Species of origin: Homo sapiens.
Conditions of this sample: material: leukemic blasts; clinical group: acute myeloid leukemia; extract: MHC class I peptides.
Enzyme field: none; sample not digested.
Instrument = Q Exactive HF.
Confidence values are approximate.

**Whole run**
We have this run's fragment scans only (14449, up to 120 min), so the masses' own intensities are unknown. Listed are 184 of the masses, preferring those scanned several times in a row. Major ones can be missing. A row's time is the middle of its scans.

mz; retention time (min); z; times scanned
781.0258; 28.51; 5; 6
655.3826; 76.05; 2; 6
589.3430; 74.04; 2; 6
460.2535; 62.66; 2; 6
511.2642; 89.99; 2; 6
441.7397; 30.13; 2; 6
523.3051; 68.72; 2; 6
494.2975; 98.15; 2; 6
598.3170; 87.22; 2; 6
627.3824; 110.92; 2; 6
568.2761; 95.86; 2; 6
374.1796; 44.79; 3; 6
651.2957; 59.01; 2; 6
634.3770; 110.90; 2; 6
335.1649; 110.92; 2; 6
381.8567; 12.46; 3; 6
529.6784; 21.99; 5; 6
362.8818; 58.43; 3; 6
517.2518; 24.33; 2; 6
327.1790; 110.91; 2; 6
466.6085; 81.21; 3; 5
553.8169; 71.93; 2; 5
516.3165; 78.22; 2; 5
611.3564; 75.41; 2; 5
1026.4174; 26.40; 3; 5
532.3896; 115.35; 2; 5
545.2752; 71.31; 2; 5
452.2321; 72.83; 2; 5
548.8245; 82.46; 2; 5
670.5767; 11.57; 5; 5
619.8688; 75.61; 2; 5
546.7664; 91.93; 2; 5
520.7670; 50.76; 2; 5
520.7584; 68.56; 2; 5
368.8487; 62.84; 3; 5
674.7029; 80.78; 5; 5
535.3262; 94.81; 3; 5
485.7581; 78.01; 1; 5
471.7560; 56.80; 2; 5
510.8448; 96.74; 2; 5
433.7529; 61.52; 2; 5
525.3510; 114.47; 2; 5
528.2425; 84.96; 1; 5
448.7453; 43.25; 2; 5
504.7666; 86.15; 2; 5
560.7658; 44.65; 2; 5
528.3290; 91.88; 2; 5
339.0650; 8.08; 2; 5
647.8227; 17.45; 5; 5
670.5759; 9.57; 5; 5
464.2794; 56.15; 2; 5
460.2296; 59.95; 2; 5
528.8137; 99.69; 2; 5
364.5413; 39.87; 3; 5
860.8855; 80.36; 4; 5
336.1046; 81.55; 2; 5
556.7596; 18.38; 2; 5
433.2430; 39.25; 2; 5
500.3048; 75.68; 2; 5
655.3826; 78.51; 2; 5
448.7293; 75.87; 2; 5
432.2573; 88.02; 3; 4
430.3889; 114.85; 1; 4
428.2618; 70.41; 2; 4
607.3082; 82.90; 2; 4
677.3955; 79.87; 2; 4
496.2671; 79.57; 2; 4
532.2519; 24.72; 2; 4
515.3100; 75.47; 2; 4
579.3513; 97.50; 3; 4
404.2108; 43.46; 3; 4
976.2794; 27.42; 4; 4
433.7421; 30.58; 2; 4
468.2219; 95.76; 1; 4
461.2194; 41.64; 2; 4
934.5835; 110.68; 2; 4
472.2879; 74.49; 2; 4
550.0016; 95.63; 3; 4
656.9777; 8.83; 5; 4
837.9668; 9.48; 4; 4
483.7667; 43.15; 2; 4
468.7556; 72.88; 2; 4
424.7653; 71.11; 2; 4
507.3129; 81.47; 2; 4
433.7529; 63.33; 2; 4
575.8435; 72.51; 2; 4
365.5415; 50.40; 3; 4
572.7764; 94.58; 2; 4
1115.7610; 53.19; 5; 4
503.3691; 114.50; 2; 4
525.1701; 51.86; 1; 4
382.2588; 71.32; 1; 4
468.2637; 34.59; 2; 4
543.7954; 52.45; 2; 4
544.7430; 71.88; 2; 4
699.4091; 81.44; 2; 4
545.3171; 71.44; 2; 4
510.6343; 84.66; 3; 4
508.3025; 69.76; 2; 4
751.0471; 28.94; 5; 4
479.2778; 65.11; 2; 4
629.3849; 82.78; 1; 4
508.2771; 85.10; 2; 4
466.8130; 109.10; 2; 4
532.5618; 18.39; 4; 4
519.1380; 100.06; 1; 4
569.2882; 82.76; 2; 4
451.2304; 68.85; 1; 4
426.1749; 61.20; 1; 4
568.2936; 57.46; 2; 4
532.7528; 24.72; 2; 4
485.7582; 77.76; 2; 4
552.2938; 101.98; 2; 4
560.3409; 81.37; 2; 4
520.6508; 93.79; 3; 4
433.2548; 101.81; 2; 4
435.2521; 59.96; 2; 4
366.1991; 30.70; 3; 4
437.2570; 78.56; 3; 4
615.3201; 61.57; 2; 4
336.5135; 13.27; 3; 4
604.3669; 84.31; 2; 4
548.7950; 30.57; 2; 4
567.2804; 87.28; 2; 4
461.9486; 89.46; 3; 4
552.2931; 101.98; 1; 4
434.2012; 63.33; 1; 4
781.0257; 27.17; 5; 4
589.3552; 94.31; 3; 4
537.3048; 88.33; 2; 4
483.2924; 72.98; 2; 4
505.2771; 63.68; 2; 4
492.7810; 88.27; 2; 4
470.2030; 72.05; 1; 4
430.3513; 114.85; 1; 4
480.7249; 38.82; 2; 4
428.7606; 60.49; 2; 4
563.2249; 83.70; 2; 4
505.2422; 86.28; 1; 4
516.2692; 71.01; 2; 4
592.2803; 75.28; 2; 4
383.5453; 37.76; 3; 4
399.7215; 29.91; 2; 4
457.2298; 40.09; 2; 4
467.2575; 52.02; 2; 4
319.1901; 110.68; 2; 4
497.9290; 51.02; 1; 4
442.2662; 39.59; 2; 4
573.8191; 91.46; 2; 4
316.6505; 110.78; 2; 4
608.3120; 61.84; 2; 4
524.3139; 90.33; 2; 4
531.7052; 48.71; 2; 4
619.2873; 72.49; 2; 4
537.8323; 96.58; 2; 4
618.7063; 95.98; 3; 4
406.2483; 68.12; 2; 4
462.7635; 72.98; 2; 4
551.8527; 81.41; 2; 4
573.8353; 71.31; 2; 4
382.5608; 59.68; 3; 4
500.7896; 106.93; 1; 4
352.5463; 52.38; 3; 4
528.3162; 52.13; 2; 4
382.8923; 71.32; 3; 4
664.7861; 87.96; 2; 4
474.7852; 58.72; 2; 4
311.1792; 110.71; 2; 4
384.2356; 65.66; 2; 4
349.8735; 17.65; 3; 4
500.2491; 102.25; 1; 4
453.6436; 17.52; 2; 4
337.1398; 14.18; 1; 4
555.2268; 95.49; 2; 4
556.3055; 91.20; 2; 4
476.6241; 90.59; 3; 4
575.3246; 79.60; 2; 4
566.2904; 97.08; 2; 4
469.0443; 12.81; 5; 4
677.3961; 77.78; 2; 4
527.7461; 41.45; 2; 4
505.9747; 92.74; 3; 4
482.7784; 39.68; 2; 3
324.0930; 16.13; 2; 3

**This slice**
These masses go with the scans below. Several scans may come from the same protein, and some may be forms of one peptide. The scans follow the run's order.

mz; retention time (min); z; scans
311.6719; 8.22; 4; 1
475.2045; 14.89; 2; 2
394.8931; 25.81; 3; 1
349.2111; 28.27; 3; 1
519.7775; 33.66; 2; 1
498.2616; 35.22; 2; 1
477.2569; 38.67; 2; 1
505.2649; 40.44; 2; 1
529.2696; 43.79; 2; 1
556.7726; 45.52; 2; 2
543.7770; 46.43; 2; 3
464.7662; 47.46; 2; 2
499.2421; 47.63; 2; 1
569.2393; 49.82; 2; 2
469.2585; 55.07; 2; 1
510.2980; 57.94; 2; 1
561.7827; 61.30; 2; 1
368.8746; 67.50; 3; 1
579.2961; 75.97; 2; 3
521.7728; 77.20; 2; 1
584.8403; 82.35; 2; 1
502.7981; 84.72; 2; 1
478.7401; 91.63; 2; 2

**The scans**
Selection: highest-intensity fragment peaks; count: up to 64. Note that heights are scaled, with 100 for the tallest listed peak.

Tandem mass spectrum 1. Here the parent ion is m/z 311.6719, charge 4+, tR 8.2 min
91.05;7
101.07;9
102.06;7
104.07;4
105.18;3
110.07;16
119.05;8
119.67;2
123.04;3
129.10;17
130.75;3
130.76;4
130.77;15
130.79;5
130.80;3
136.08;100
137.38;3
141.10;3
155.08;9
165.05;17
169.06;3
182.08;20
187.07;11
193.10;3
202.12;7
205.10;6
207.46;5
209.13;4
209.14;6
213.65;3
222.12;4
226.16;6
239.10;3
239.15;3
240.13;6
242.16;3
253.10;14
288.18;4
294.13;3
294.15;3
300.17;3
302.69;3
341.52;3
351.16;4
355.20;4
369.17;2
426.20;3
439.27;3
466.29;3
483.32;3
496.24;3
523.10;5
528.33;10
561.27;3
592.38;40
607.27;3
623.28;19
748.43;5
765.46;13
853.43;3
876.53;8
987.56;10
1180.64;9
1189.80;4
Fragment assignments: 182.08 -> y1, 239.10 -> y2, 496.24 -> y4, 213.65 -> b3++, 483.32 -> b4, 242.16 -> b4++, 207.46 -> b5+++, 748.43 -> b6, 876.53 -> b7, 607.27 -> y5-NH3, 466.29 -> b4-NH3, 987.56 -> b8-H2O, 101.07 -> imm. Q, 102.06 -> imm. E, 110.07 -> imm. H, 136.08 -> imm. Y
Shortlist: {"RLRGHQKEGY": 0.99}
Protein: Histone-binding protein RBBP7 (RBBP7, Q16576) (or a close relative)

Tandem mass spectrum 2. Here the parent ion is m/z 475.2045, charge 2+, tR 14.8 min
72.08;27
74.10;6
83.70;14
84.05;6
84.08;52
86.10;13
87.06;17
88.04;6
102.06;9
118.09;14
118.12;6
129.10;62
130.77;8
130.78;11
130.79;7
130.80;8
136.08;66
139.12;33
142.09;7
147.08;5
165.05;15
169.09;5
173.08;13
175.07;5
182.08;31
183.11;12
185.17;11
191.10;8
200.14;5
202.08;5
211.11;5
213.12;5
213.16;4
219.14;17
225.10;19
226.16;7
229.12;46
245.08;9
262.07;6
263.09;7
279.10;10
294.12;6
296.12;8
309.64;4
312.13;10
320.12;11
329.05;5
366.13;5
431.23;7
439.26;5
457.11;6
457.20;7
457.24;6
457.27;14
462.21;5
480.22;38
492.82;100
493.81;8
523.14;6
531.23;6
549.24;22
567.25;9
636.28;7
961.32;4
Fragment assignments: 182.08 -> y1, 296.12 -> y2, 225.10 -> b2, 312.13 -> b3, 480.22 -> b5, 567.25 -> b6, 279.10 -> y2-NH3, 366.13 -> y3-NH3, 294.12 -> b3-H2O, 462.21 -> b5-H2O, 549.24 -> b6-H2O, 636.28 -> b7-H2O, 457.20 -> int(PASSN), 87.06 -> imm. N, 136.08 -> imm. Y
Shortlist: {"HSSPASSNY": 0.99}
Protein: Nipped-B-like protein (NIPBL, Q6KC79)

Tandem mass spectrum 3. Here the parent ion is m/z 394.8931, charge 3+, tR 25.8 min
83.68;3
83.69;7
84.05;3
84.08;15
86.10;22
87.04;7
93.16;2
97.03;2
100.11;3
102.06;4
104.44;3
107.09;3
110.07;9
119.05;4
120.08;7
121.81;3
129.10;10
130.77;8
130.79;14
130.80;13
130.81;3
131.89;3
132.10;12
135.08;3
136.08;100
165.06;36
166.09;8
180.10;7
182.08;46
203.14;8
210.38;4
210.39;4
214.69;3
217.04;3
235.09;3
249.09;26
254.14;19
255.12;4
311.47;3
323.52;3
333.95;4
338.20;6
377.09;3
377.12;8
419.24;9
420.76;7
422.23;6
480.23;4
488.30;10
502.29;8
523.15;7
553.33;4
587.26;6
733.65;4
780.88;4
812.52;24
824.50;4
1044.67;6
Fragment assignments: nothing assigned
Shortlist: none found

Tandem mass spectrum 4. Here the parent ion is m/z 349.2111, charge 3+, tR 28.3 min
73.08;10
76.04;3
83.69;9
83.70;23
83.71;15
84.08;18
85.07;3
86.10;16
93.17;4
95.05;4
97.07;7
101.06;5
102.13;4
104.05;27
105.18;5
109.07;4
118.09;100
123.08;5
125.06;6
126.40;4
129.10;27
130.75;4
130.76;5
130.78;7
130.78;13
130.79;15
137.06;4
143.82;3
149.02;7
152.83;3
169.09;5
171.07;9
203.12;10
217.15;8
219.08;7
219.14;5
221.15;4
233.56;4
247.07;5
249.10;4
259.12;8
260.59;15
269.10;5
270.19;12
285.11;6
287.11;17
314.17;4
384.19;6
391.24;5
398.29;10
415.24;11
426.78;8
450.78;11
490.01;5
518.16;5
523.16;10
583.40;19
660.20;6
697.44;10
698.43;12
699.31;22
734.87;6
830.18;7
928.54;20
Fragment assignments: 118.09 -> y1, 217.15 -> y2, 270.19 -> b2, 398.29 -> b3, 583.40 -> b5, 698.43 -> b6, 415.24 -> b7++, 928.54 -> b8, 84.08 -> imm. K-NH3, 86.10 -> imm. L/I, 104.05 -> imm. M
Shortlist: {"RLKGKDMVV": 0.99}
Protein: Nuclear migration protein nudC (NUDC, Q9Y266)

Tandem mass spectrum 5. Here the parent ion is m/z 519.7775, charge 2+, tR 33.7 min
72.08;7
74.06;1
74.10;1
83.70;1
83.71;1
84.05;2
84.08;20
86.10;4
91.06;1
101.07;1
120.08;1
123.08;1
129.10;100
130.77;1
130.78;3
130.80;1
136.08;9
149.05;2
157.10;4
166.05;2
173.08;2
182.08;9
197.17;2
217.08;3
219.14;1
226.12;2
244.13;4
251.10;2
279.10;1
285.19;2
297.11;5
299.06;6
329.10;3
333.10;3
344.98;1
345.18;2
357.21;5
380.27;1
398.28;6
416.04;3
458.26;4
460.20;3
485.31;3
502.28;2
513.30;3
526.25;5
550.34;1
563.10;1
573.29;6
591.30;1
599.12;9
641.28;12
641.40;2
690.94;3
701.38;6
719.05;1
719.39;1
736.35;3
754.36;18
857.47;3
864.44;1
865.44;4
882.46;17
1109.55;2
Fragment assignments: 182.08 -> y1, 297.11 -> y2, 526.25 -> y4, 641.28 -> y5, 754.36 -> y6, 882.46 -> y7, 157.10 -> b2, 285.19 -> b3, 398.28 -> b4, 513.30 -> b5, 641.40 -> b6, 857.47 -> b8, 279.10 -> y2-H2O, 736.35 -> y6-H2O, 864.44 -> y7-H2O, 865.44 -> y7-NH3, 380.27 -> b4-H2O, 129.10 -> a2, 485.31 -> a5, 217.08 -> int(TD), 244.13 -> int(DK), 345.18 -> int(DKT), 357.21 -> int(KID), 458.26 -> int(IDKT), 460.20 -> int(DKTD), 72.08 -> imm. V, 74.06 -> imm. T, 84.08 -> imm. K-NH3, 86.10 -> imm. L/I, 136.08 -> imm. Y
Shortlist: {"GVKIDKTDY": 0.99}
Protein: Rho GDP-dissociation inhibitor 1 (ARHGDIA, P52565)

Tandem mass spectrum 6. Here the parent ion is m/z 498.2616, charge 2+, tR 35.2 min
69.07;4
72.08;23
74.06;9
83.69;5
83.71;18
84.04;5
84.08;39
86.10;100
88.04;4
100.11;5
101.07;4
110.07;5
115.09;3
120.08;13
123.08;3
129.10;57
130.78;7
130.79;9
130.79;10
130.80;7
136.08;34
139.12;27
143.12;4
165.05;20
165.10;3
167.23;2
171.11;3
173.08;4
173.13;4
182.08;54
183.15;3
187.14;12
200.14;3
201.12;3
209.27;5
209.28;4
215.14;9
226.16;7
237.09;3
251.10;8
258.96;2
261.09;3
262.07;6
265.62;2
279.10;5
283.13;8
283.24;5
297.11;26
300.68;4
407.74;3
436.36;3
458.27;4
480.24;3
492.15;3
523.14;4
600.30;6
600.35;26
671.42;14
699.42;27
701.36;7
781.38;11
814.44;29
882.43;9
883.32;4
Fragment assignments: 182.08 -> y1, 297.11 -> y2, 781.38 -> y7, 882.43 -> y8, 215.14 -> b2, 458.27 -> b4, 600.35 -> b6, 300.68 -> b6++, 699.42 -> b7, 814.44 -> b8, 279.10 -> y2-H2O, 187.14 -> a2, 671.42 -> a7, 143.12 -> int(AV-CO), 171.11 -> int(AV), 72.08 -> imm. V, 74.06 -> imm. T, 86.10 -> imm. L/I, 88.04 -> imm. D, 136.08 -> imm. Y
Shortlist: {"ITSRAAVDY": 0.99}
Protein: S-adenosylmethionine synthase isoform type-2 (MAT2A, P31153)

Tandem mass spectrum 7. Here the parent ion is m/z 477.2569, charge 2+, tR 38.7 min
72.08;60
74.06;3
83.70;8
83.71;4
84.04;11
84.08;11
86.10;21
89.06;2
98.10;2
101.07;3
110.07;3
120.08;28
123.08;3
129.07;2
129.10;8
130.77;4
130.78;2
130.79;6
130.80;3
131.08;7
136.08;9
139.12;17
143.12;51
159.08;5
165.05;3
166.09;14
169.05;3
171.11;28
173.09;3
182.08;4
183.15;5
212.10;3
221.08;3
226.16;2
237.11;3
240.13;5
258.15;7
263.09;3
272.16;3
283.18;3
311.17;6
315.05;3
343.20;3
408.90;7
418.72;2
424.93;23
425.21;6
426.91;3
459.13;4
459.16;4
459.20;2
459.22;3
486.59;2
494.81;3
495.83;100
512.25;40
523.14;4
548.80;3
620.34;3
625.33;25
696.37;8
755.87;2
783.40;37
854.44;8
Fragment assignments: 182.08 -> y1, 425.21 -> y3, 512.25 -> y4, 625.33 -> y5, 696.37 -> y6, 783.40 -> y7, 854.44 -> y8, 171.11 -> b2, 258.15 -> b3, 418.72 -> y8-H2O++, 240.13 -> b3-H2O, 311.17 -> b4-H2O, 143.12 -> a2, 131.08 -> int(AS-CO), 159.08 -> int(AS), 272.16 -> int(SAL), 343.20 -> int(ASAL), 72.08 -> imm. V, 86.10 -> imm. L/I, 136.08 -> imm. Y
Shortlist: {"VASALSSRY": 0.99}
Protein: Hemoglobin subunit gamma-2 (HBG2, P69892) (or a close relative)

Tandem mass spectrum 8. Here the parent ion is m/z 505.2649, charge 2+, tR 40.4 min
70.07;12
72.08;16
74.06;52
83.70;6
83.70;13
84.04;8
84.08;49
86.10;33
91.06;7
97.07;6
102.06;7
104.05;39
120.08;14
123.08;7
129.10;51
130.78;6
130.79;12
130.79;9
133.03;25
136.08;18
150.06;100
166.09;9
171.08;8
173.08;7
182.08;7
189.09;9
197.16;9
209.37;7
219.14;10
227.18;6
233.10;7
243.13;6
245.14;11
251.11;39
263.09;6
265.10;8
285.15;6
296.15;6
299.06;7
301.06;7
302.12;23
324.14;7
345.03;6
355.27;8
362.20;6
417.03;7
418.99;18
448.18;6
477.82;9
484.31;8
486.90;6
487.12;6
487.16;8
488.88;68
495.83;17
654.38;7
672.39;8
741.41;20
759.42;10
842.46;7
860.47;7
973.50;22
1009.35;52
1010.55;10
Fragment assignments: 150.06 -> y1, 251.11 -> y2, 355.27 -> b3, 484.31 -> b4, 672.39 -> b6, 759.42 -> b7, 860.47 -> b8, 233.10 -> y2-H2O, 654.38 -> b6-H2O, 741.41 -> b7-H2O, 842.46 -> b8-H2O, 74.06 -> imm. T, 84.04 -> imm. E-H2O, 84.08 -> imm. K-NH3, 86.10 -> imm. L/I, 102.06 -> imm. E, 104.05 -> imm. M
Shortlist: {"KLIESTSTM": 0.99}
Protein: SWI/SNF-related matrix-associated actin-dependent regulator of chromatin subfamily A containing DEAD/H box 1 (SMARCAD1, Q9H4L7)

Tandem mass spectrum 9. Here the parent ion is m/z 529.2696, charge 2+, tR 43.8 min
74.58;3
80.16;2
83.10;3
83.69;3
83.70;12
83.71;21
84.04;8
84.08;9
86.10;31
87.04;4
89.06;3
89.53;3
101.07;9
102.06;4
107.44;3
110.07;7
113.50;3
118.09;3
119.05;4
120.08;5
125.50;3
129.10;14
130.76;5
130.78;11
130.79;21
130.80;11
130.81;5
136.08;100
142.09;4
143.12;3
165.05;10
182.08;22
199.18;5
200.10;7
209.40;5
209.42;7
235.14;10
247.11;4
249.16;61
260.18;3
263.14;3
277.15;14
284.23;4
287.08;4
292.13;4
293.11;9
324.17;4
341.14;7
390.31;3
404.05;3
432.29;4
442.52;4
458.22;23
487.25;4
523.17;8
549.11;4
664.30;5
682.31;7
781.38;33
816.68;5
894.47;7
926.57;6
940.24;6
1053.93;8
Fragment assignments: 118.09 -> y1, 458.22 -> y4, 682.31 -> y6, 781.38 -> y7, 894.47 -> y8, 277.15 -> b2, 664.30 -> y6-H2O, 249.16 -> a2, 324.17 -> int(VSH), 341.14 -> int(PNE), 84.04 -> imm. E-H2O, 86.10 -> imm. L/I, 102.06 -> imm. E, 110.07 -> imm. H, 136.08 -> imm. Y
Shortlist: {"YLVSHPNEV": 0.99}
Protein: Delta(14)-sterol reductase LBR (LBR, Q14739)

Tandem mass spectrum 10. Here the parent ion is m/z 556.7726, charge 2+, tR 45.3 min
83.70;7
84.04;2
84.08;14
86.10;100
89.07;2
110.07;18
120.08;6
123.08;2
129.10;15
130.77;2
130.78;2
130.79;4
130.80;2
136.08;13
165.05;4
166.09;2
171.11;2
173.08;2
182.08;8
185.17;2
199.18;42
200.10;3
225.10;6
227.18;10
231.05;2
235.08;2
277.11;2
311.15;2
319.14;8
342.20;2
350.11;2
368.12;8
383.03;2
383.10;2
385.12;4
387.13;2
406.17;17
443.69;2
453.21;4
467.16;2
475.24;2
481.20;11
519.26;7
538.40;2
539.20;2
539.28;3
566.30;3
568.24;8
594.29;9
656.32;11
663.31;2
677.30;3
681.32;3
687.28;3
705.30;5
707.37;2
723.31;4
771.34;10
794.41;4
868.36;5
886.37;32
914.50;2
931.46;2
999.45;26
Fragment assignments: 182.08 -> y1, 319.14 -> y2, 406.17 -> y3, 519.26 -> y4, 656.32 -> y5, 771.34 -> y6, 886.37 -> y7, 443.69 -> y7++, 999.45 -> y8, 227.18 -> b2, 342.20 -> b3, 594.29 -> b5, 707.37 -> b6, 794.41 -> b7, 931.46 -> b8, 868.36 -> y7-H2O, 199.18 -> a2, 566.30 -> a5, 225.10 -> int(SH), 368.12 -> int(DDH), 453.21 -> int(DHIS), 475.24 -> int(HISH), 481.20 -> int(LDDH), 86.10 -> imm. L/I, 110.07 -> imm. H, 136.08 -> imm. Y
Shortlist: {"ILDDHISHY": 0.99}
Protein: Mesoderm-specific transcript homolog protein (MEST, Q5EB52)

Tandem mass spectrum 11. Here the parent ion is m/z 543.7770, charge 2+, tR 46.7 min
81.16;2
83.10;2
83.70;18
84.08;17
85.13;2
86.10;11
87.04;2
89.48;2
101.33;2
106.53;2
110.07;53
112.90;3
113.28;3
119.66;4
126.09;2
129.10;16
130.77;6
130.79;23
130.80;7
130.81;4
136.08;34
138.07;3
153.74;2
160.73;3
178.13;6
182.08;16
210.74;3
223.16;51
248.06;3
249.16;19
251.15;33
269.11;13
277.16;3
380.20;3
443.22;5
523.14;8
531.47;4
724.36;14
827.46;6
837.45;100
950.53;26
Fragment assignments: 182.08 -> y1, 269.11 -> y2, 724.36 -> y6, 84.08 -> imm. K-NH3, 86.10 -> imm. L/I, 136.08 -> imm. Y
Shortlist: {"KYAQLDVSY": 0.90}
Protein: Glycine N-acyltransferase-like protein 1 (GLYATL1, Q969I3)

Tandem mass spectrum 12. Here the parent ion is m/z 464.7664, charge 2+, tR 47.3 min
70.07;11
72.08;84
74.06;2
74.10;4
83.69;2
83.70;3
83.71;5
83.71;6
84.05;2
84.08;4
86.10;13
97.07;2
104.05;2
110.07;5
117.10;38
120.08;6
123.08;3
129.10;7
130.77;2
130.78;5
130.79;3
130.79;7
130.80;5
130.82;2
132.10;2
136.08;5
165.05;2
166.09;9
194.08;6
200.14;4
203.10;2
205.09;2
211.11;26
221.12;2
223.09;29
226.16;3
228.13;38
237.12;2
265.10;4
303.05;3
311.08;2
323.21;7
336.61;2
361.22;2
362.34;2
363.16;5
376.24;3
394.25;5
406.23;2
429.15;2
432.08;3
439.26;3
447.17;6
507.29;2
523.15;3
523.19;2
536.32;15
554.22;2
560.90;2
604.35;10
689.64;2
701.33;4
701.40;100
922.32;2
Fragment assignments: 166.09 -> y1, 237.12 -> y2, 507.29 -> y5, 604.35 -> y6, 701.40 -> y7, 228.13 -> b2, 211.11 -> b2-NH3, 200.14 -> a2, 226.16 -> int(PK), 323.21 -> int(PPK), 394.25 -> int(PPKA), 439.26 -> int(PKAAA), 536.32 -> int(PPKAAA), 70.07 -> imm. P, 72.08 -> imm. V, 84.05 -> imm. Q-NH3, 84.08 -> imm. K-NH3, 120.08 -> imm. F
Shortlist: {"VQPPKAAAF": 0.99}
Protein: Ribosome production factor 1 (RPF1, Q9H9Y2)

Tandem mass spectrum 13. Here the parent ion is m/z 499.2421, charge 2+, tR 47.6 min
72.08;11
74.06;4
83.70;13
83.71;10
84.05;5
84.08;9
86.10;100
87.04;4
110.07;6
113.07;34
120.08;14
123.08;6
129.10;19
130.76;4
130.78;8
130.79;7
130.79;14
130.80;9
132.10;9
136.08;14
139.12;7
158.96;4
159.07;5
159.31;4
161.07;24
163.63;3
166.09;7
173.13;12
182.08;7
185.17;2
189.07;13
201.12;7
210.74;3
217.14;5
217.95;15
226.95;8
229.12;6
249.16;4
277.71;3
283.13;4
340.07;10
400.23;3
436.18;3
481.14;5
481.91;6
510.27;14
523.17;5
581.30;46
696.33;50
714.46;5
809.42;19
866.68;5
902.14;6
Fragment assignments: 182.08 -> y1, 283.13 -> y2, 510.27 -> y4, 581.30 -> y5, 696.33 -> y6, 809.42 -> y7, 189.07 -> b2, 161.07 -> a2, 201.12 -> int(ID-CO), 229.12 -> int(ID), 400.23 -> int(AART), 74.06 -> imm. T, 86.10 -> imm. L/I, 136.08 -> imm. Y
Shortlist: {"GMIDAARTY": 0.99}
Protein: Nuclear body protein SP140 (SP140, Q13342)

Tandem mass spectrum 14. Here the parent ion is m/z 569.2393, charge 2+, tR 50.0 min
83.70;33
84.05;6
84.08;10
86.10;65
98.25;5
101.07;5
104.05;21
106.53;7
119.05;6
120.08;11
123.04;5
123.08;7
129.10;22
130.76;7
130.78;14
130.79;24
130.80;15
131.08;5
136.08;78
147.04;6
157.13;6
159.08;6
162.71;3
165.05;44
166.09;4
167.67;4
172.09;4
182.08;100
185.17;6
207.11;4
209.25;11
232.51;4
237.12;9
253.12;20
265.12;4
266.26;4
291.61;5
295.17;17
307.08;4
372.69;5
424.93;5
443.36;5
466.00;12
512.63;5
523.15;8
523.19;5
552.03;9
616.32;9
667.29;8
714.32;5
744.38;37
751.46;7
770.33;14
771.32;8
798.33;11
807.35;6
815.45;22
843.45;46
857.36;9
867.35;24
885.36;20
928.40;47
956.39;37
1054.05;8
Fragment assignments: nothing assigned
Shortlist: no peptide assigned

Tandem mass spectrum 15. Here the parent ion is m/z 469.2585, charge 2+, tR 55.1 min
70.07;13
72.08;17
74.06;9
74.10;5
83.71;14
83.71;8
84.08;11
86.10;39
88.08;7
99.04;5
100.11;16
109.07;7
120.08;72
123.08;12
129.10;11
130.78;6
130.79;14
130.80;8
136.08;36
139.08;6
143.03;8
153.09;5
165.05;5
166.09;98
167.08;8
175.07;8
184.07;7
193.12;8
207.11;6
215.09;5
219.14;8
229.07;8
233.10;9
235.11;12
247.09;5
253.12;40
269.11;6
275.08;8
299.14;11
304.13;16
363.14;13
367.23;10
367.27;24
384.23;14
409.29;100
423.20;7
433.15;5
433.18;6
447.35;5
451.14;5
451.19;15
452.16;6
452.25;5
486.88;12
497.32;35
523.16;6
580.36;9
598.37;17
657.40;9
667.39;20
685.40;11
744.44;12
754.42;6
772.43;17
Fragment assignments: 166.09 -> y1, 253.12 -> y2, 384.23 -> b3, 497.32 -> b4, 598.37 -> b5, 685.40 -> b6, 772.43 -> b7, 235.11 -> y2-H2O, 580.36 -> b5-H2O, 667.39 -> b6-H2O, 754.42 -> b7-H2O, 657.40 -> a6, 744.44 -> a7, 175.07 -> int(SS), 72.08 -> imm. V, 74.06 -> imm. T, 86.10 -> imm. L/I, 120.08 -> imm. F
Shortlist: {"RQVLTSSF": 0.99}
Protein: High mobility group protein 20A (HMG20A, Q9NP66)

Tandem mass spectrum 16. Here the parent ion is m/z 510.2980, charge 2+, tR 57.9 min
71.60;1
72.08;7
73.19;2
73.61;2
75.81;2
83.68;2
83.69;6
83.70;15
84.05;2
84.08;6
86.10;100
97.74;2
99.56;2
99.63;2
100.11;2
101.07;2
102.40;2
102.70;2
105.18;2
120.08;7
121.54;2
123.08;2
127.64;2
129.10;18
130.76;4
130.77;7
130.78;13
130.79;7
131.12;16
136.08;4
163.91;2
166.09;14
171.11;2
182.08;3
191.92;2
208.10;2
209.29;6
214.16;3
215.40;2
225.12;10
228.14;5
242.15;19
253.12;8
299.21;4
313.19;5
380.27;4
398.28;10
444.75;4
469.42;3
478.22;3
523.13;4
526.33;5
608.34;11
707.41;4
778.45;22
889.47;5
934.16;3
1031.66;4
Fragment assignments: 166.09 -> y1, 253.12 -> y2, 608.34 -> y5, 707.41 -> y6, 778.45 -> y7, 242.15 -> b2, 313.19 -> b3, 889.47 -> y8-NH3, 444.75 -> y8-H2O++, 225.12 -> b2-NH3, 214.16 -> a2, 171.11 -> int(AV), 228.14 -> int(VQ), 299.21 -> int(AVK), 398.28 -> int(AVKV), 72.08 -> imm. V, 84.05 -> imm. Q-NH3, 84.08 -> imm. K-NH3, 86.10 -> imm. L/I, 101.07 -> imm. Q, 120.08 -> imm. F
Shortlist: {"IQAVKVQSF": 0.99}
Protein: Vacuolar protein sorting-associated protein 35 (VPS35, Q96QK1)

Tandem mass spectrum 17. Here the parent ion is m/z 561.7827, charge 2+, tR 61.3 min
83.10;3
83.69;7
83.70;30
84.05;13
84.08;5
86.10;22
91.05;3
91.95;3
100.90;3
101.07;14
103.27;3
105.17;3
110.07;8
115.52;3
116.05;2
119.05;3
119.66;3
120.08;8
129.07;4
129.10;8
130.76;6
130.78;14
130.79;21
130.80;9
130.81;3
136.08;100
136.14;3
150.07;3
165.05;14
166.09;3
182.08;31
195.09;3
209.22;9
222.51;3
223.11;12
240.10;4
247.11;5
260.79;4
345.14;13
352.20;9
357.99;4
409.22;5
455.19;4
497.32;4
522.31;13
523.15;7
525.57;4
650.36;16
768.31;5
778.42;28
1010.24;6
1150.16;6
Fragment assignments: 182.08 -> y1, 345.14 -> y2, 352.20 -> b3, 409.22 -> b4, 522.31 -> b5, 650.36 -> b6, 778.42 -> b7, 455.19 -> y3-H2O, 195.09 -> int(HG), 84.05 -> imm. Q-NH3, 86.10 -> imm. L/I, 101.07 -> imm. Q, 110.07 -> imm. H, 136.08 -> imm. Y
Shortlist: {"TLHGLQQYY": 0.99}
Protein: Spliceosome RNA helicase DDX39B (DDX39B, Q13838) (or a close relative)

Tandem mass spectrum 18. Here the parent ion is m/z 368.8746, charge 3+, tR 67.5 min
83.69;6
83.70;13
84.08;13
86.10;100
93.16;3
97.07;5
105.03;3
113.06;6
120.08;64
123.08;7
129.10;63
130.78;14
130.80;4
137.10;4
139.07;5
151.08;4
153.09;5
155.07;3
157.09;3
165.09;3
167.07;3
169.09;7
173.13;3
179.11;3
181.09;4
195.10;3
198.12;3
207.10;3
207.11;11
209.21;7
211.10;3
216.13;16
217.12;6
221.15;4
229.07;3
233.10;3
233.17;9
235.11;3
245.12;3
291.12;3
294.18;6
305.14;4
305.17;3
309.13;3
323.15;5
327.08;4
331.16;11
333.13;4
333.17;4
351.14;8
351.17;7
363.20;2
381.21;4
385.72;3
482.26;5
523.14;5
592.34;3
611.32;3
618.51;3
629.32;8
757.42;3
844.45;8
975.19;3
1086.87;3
Fragment assignments: 294.18 -> y2, 381.21 -> y3, 482.26 -> y4, 629.32 -> y5, 757.42 -> y6, 844.45 -> y7, 611.32 -> y5-H2O, 233.17 -> a2, 363.20 -> precursor-NH3+++, 84.08 -> imm. K-NH3, 86.10 -> imm. L/I, 120.08 -> imm. F
Shortlist: {"IFSKFTSKF": 0.99}
Protein: Serine/threonine-protein kinase MARK2 (MARK2, Q7KZI7)

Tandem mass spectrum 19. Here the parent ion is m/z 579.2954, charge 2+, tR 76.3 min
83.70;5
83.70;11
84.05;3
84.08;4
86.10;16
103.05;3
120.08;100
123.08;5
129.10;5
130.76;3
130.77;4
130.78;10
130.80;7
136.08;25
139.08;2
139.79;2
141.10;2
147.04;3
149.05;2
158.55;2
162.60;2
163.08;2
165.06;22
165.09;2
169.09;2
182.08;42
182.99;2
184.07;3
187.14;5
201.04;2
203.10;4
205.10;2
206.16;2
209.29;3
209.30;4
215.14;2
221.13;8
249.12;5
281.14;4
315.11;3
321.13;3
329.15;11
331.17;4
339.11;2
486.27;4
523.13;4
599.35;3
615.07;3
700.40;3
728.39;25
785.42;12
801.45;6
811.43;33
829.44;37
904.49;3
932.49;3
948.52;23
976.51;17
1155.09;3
Fragment assignments: 182.08 -> y1, 329.15 -> y2, 215.14 -> b2, 486.27 -> b4, 599.35 -> b5, 728.39 -> b6, 829.44 -> b7, 976.51 -> b8, 811.43 -> b7-H2O, 187.14 -> a2, 700.40 -> a6, 801.45 -> a7, 948.52 -> a8, 221.13 -> int(TF-CO), 249.12 -> int(TF), 84.05 -> imm. E-H2O, 86.10 -> imm. L/I, 120.08 -> imm. F, 136.08 -> imm. Y
Shortlist: {"TLRDIETFY": 0.99}
Protein: Eukaryotic initiation factor 4A-I (EIF4A1, P60842)

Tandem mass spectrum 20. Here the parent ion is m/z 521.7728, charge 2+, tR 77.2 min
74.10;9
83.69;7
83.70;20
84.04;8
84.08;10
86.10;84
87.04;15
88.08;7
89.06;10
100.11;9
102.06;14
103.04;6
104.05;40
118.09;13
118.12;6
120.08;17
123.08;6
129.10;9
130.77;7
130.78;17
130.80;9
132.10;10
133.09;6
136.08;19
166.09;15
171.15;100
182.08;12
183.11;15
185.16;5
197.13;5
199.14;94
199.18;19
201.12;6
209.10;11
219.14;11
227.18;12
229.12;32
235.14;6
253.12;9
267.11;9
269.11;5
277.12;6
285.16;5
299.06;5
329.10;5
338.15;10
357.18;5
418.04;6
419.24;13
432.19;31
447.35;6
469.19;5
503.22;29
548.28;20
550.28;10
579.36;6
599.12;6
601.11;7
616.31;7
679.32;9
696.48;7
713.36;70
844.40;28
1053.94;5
Fragment assignments: 166.09 -> y1, 432.19 -> y3, 503.22 -> y4, 616.31 -> y5, 713.36 -> y6, 357.18 -> y6++, 844.40 -> y7, 199.14 -> b2, 277.12 -> y2-H2O, 171.15 -> a2, 209.10 -> int(AH), 267.11 -> int(HE), 338.15 -> int(AHE), 419.24 -> int(PIAH), 548.28 -> int(PIAHE), 84.04 -> imm. E-H2O, 86.10 -> imm. L/I, 102.06 -> imm. E, 104.05 -> imm. M, 120.08 -> imm. F
Shortlist: {"VVMPIAHEF": 0.99}
Protein: Histone deacetylase 5 (HDAC5, Q9UQL6)

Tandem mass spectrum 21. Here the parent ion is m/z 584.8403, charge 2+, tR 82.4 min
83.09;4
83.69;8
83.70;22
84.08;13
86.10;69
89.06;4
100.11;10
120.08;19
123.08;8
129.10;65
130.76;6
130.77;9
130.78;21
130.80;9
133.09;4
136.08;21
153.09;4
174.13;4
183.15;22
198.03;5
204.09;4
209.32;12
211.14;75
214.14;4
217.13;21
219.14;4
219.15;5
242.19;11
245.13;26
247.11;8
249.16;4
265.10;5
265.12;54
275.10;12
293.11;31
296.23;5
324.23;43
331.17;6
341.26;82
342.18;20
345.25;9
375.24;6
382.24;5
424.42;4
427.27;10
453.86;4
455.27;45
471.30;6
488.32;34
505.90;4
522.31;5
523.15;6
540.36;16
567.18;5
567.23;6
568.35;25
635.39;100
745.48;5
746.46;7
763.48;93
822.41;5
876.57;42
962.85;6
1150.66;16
Fragment assignments: 219.14 -> y2, 375.24 -> y3, 488.32 -> y4, 635.39 -> y5, 763.48 -> y6, 382.24 -> y6++, 876.57 -> y7, 293.11 -> b2, 471.30 -> y4-NH3, 745.48 -> y6-H2O, 746.46 -> y6-NH3, 275.10 -> b2-H2O, 265.12 -> a2, 242.19 -> int(IK), 84.08 -> imm. K-NH3, 86.10 -> imm. L/I, 120.08 -> imm. F, 136.08 -> imm. Y
Shortlist: {"EYIKFLRSI": 0.99}
Protein: Histone deacetylase 2 (HDAC2, Q92769)

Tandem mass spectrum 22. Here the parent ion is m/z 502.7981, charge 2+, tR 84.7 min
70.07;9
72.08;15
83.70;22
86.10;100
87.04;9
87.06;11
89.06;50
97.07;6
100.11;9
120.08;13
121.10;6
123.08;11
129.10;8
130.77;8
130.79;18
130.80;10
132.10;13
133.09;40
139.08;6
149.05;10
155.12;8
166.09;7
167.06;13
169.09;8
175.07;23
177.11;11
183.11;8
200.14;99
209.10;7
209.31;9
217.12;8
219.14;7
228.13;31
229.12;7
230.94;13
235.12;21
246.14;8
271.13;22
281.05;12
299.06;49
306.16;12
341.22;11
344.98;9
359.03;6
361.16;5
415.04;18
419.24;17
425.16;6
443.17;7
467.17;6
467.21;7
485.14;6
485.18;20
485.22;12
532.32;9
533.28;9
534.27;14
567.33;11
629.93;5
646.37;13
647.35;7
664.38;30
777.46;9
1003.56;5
Fragment assignments: 132.10 -> y1, 246.14 -> y2, 567.33 -> y5, 664.38 -> y6, 777.46 -> y7, 228.13 -> b2, 341.22 -> b3, 646.37 -> b6, 229.12 -> y2-NH3, 647.35 -> y6-NH3, 87.06 -> a1, 200.14 -> a2, 306.16 -> int(PHA), 419.24 -> int(LPHA), 533.28 -> int(PHAIN), 70.07 -> imm. P, 86.10 -> imm. L/I
Shortlist: {"NLLPHAINL": 0.99}
Protein: Proto-oncogene vav (VAV1, P15498)

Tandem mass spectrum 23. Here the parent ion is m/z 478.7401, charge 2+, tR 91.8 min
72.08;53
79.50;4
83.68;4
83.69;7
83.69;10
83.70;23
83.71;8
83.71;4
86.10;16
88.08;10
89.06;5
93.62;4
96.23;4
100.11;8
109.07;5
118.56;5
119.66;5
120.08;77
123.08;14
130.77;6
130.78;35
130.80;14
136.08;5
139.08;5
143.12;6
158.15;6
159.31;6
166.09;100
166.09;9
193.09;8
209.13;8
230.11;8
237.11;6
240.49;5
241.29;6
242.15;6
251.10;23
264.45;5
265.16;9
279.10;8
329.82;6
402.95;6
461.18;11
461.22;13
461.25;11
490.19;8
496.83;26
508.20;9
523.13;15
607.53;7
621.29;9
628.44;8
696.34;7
Fragment assignments: 166.09 -> y1, 265.16 -> y2, 279.10 -> b2, 508.20 -> b5, 621.29 -> b6, 490.19 -> b5-H2O, 251.10 -> a2, 230.11 -> int(TGA), 242.15 -> int(GAL), 72.08 -> imm. V, 86.10 -> imm. L/I, 120.08 -> imm. F, 136.08 -> imm. Y
Shortlist: {"DYTGALAVF": 0.98}
Protein: 40-kDa huntingtin-associated protein (F8A1, P23610)

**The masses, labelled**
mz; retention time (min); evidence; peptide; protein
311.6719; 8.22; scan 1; RLRGHQKEGY; RBBP7 (or a close relative)
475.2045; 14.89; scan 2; HSSPASSNY; NIPBL
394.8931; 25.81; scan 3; unlabelled; -
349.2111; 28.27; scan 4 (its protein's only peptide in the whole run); RLKGKDMVV; NUDC (rests on one peptide)
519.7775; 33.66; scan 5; GVKIDKTDY; ARHGDIA
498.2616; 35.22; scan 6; ITSRAAVDY; MAT2A
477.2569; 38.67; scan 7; VASALSSRY; HBG2 (or a close relative)
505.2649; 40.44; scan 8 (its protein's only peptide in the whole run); KLIESTSTM; SMARCAD1 (rests on one peptide)
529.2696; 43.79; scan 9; YLVSHPNEV; LBR
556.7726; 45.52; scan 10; ILDDHISHY; MEST
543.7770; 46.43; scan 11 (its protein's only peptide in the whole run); KYAQLDVSY; GLYATL1 (rests on one peptide)
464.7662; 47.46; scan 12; VQPPKAAAF; RPF1
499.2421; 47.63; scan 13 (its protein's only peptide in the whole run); GMIDAARTY; SP140 (rests on one peptide)
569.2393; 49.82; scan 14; unlabelled; -
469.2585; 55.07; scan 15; RQVLTSSF; HMG20A
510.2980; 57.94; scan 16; IQAVKVQSF; VPS35
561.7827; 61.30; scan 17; TLHGLQQYY; DDX39B (or a close relative)
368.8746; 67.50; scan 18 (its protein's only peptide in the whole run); IFSKFTSKF; MARK2 (rests on one peptide)
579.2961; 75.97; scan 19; TLRDIETFY; EIF4A1
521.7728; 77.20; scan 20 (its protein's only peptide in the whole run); VVMPIAHEF; HDAC5 (rests on one peptide)
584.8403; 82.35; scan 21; EYIKFLRSI; HDAC2
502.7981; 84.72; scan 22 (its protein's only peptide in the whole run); NLLPHAINL; VAV1 (rests on one peptide)
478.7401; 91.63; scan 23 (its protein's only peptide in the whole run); DYTGALAVF; F8A1 (rests on one peptide)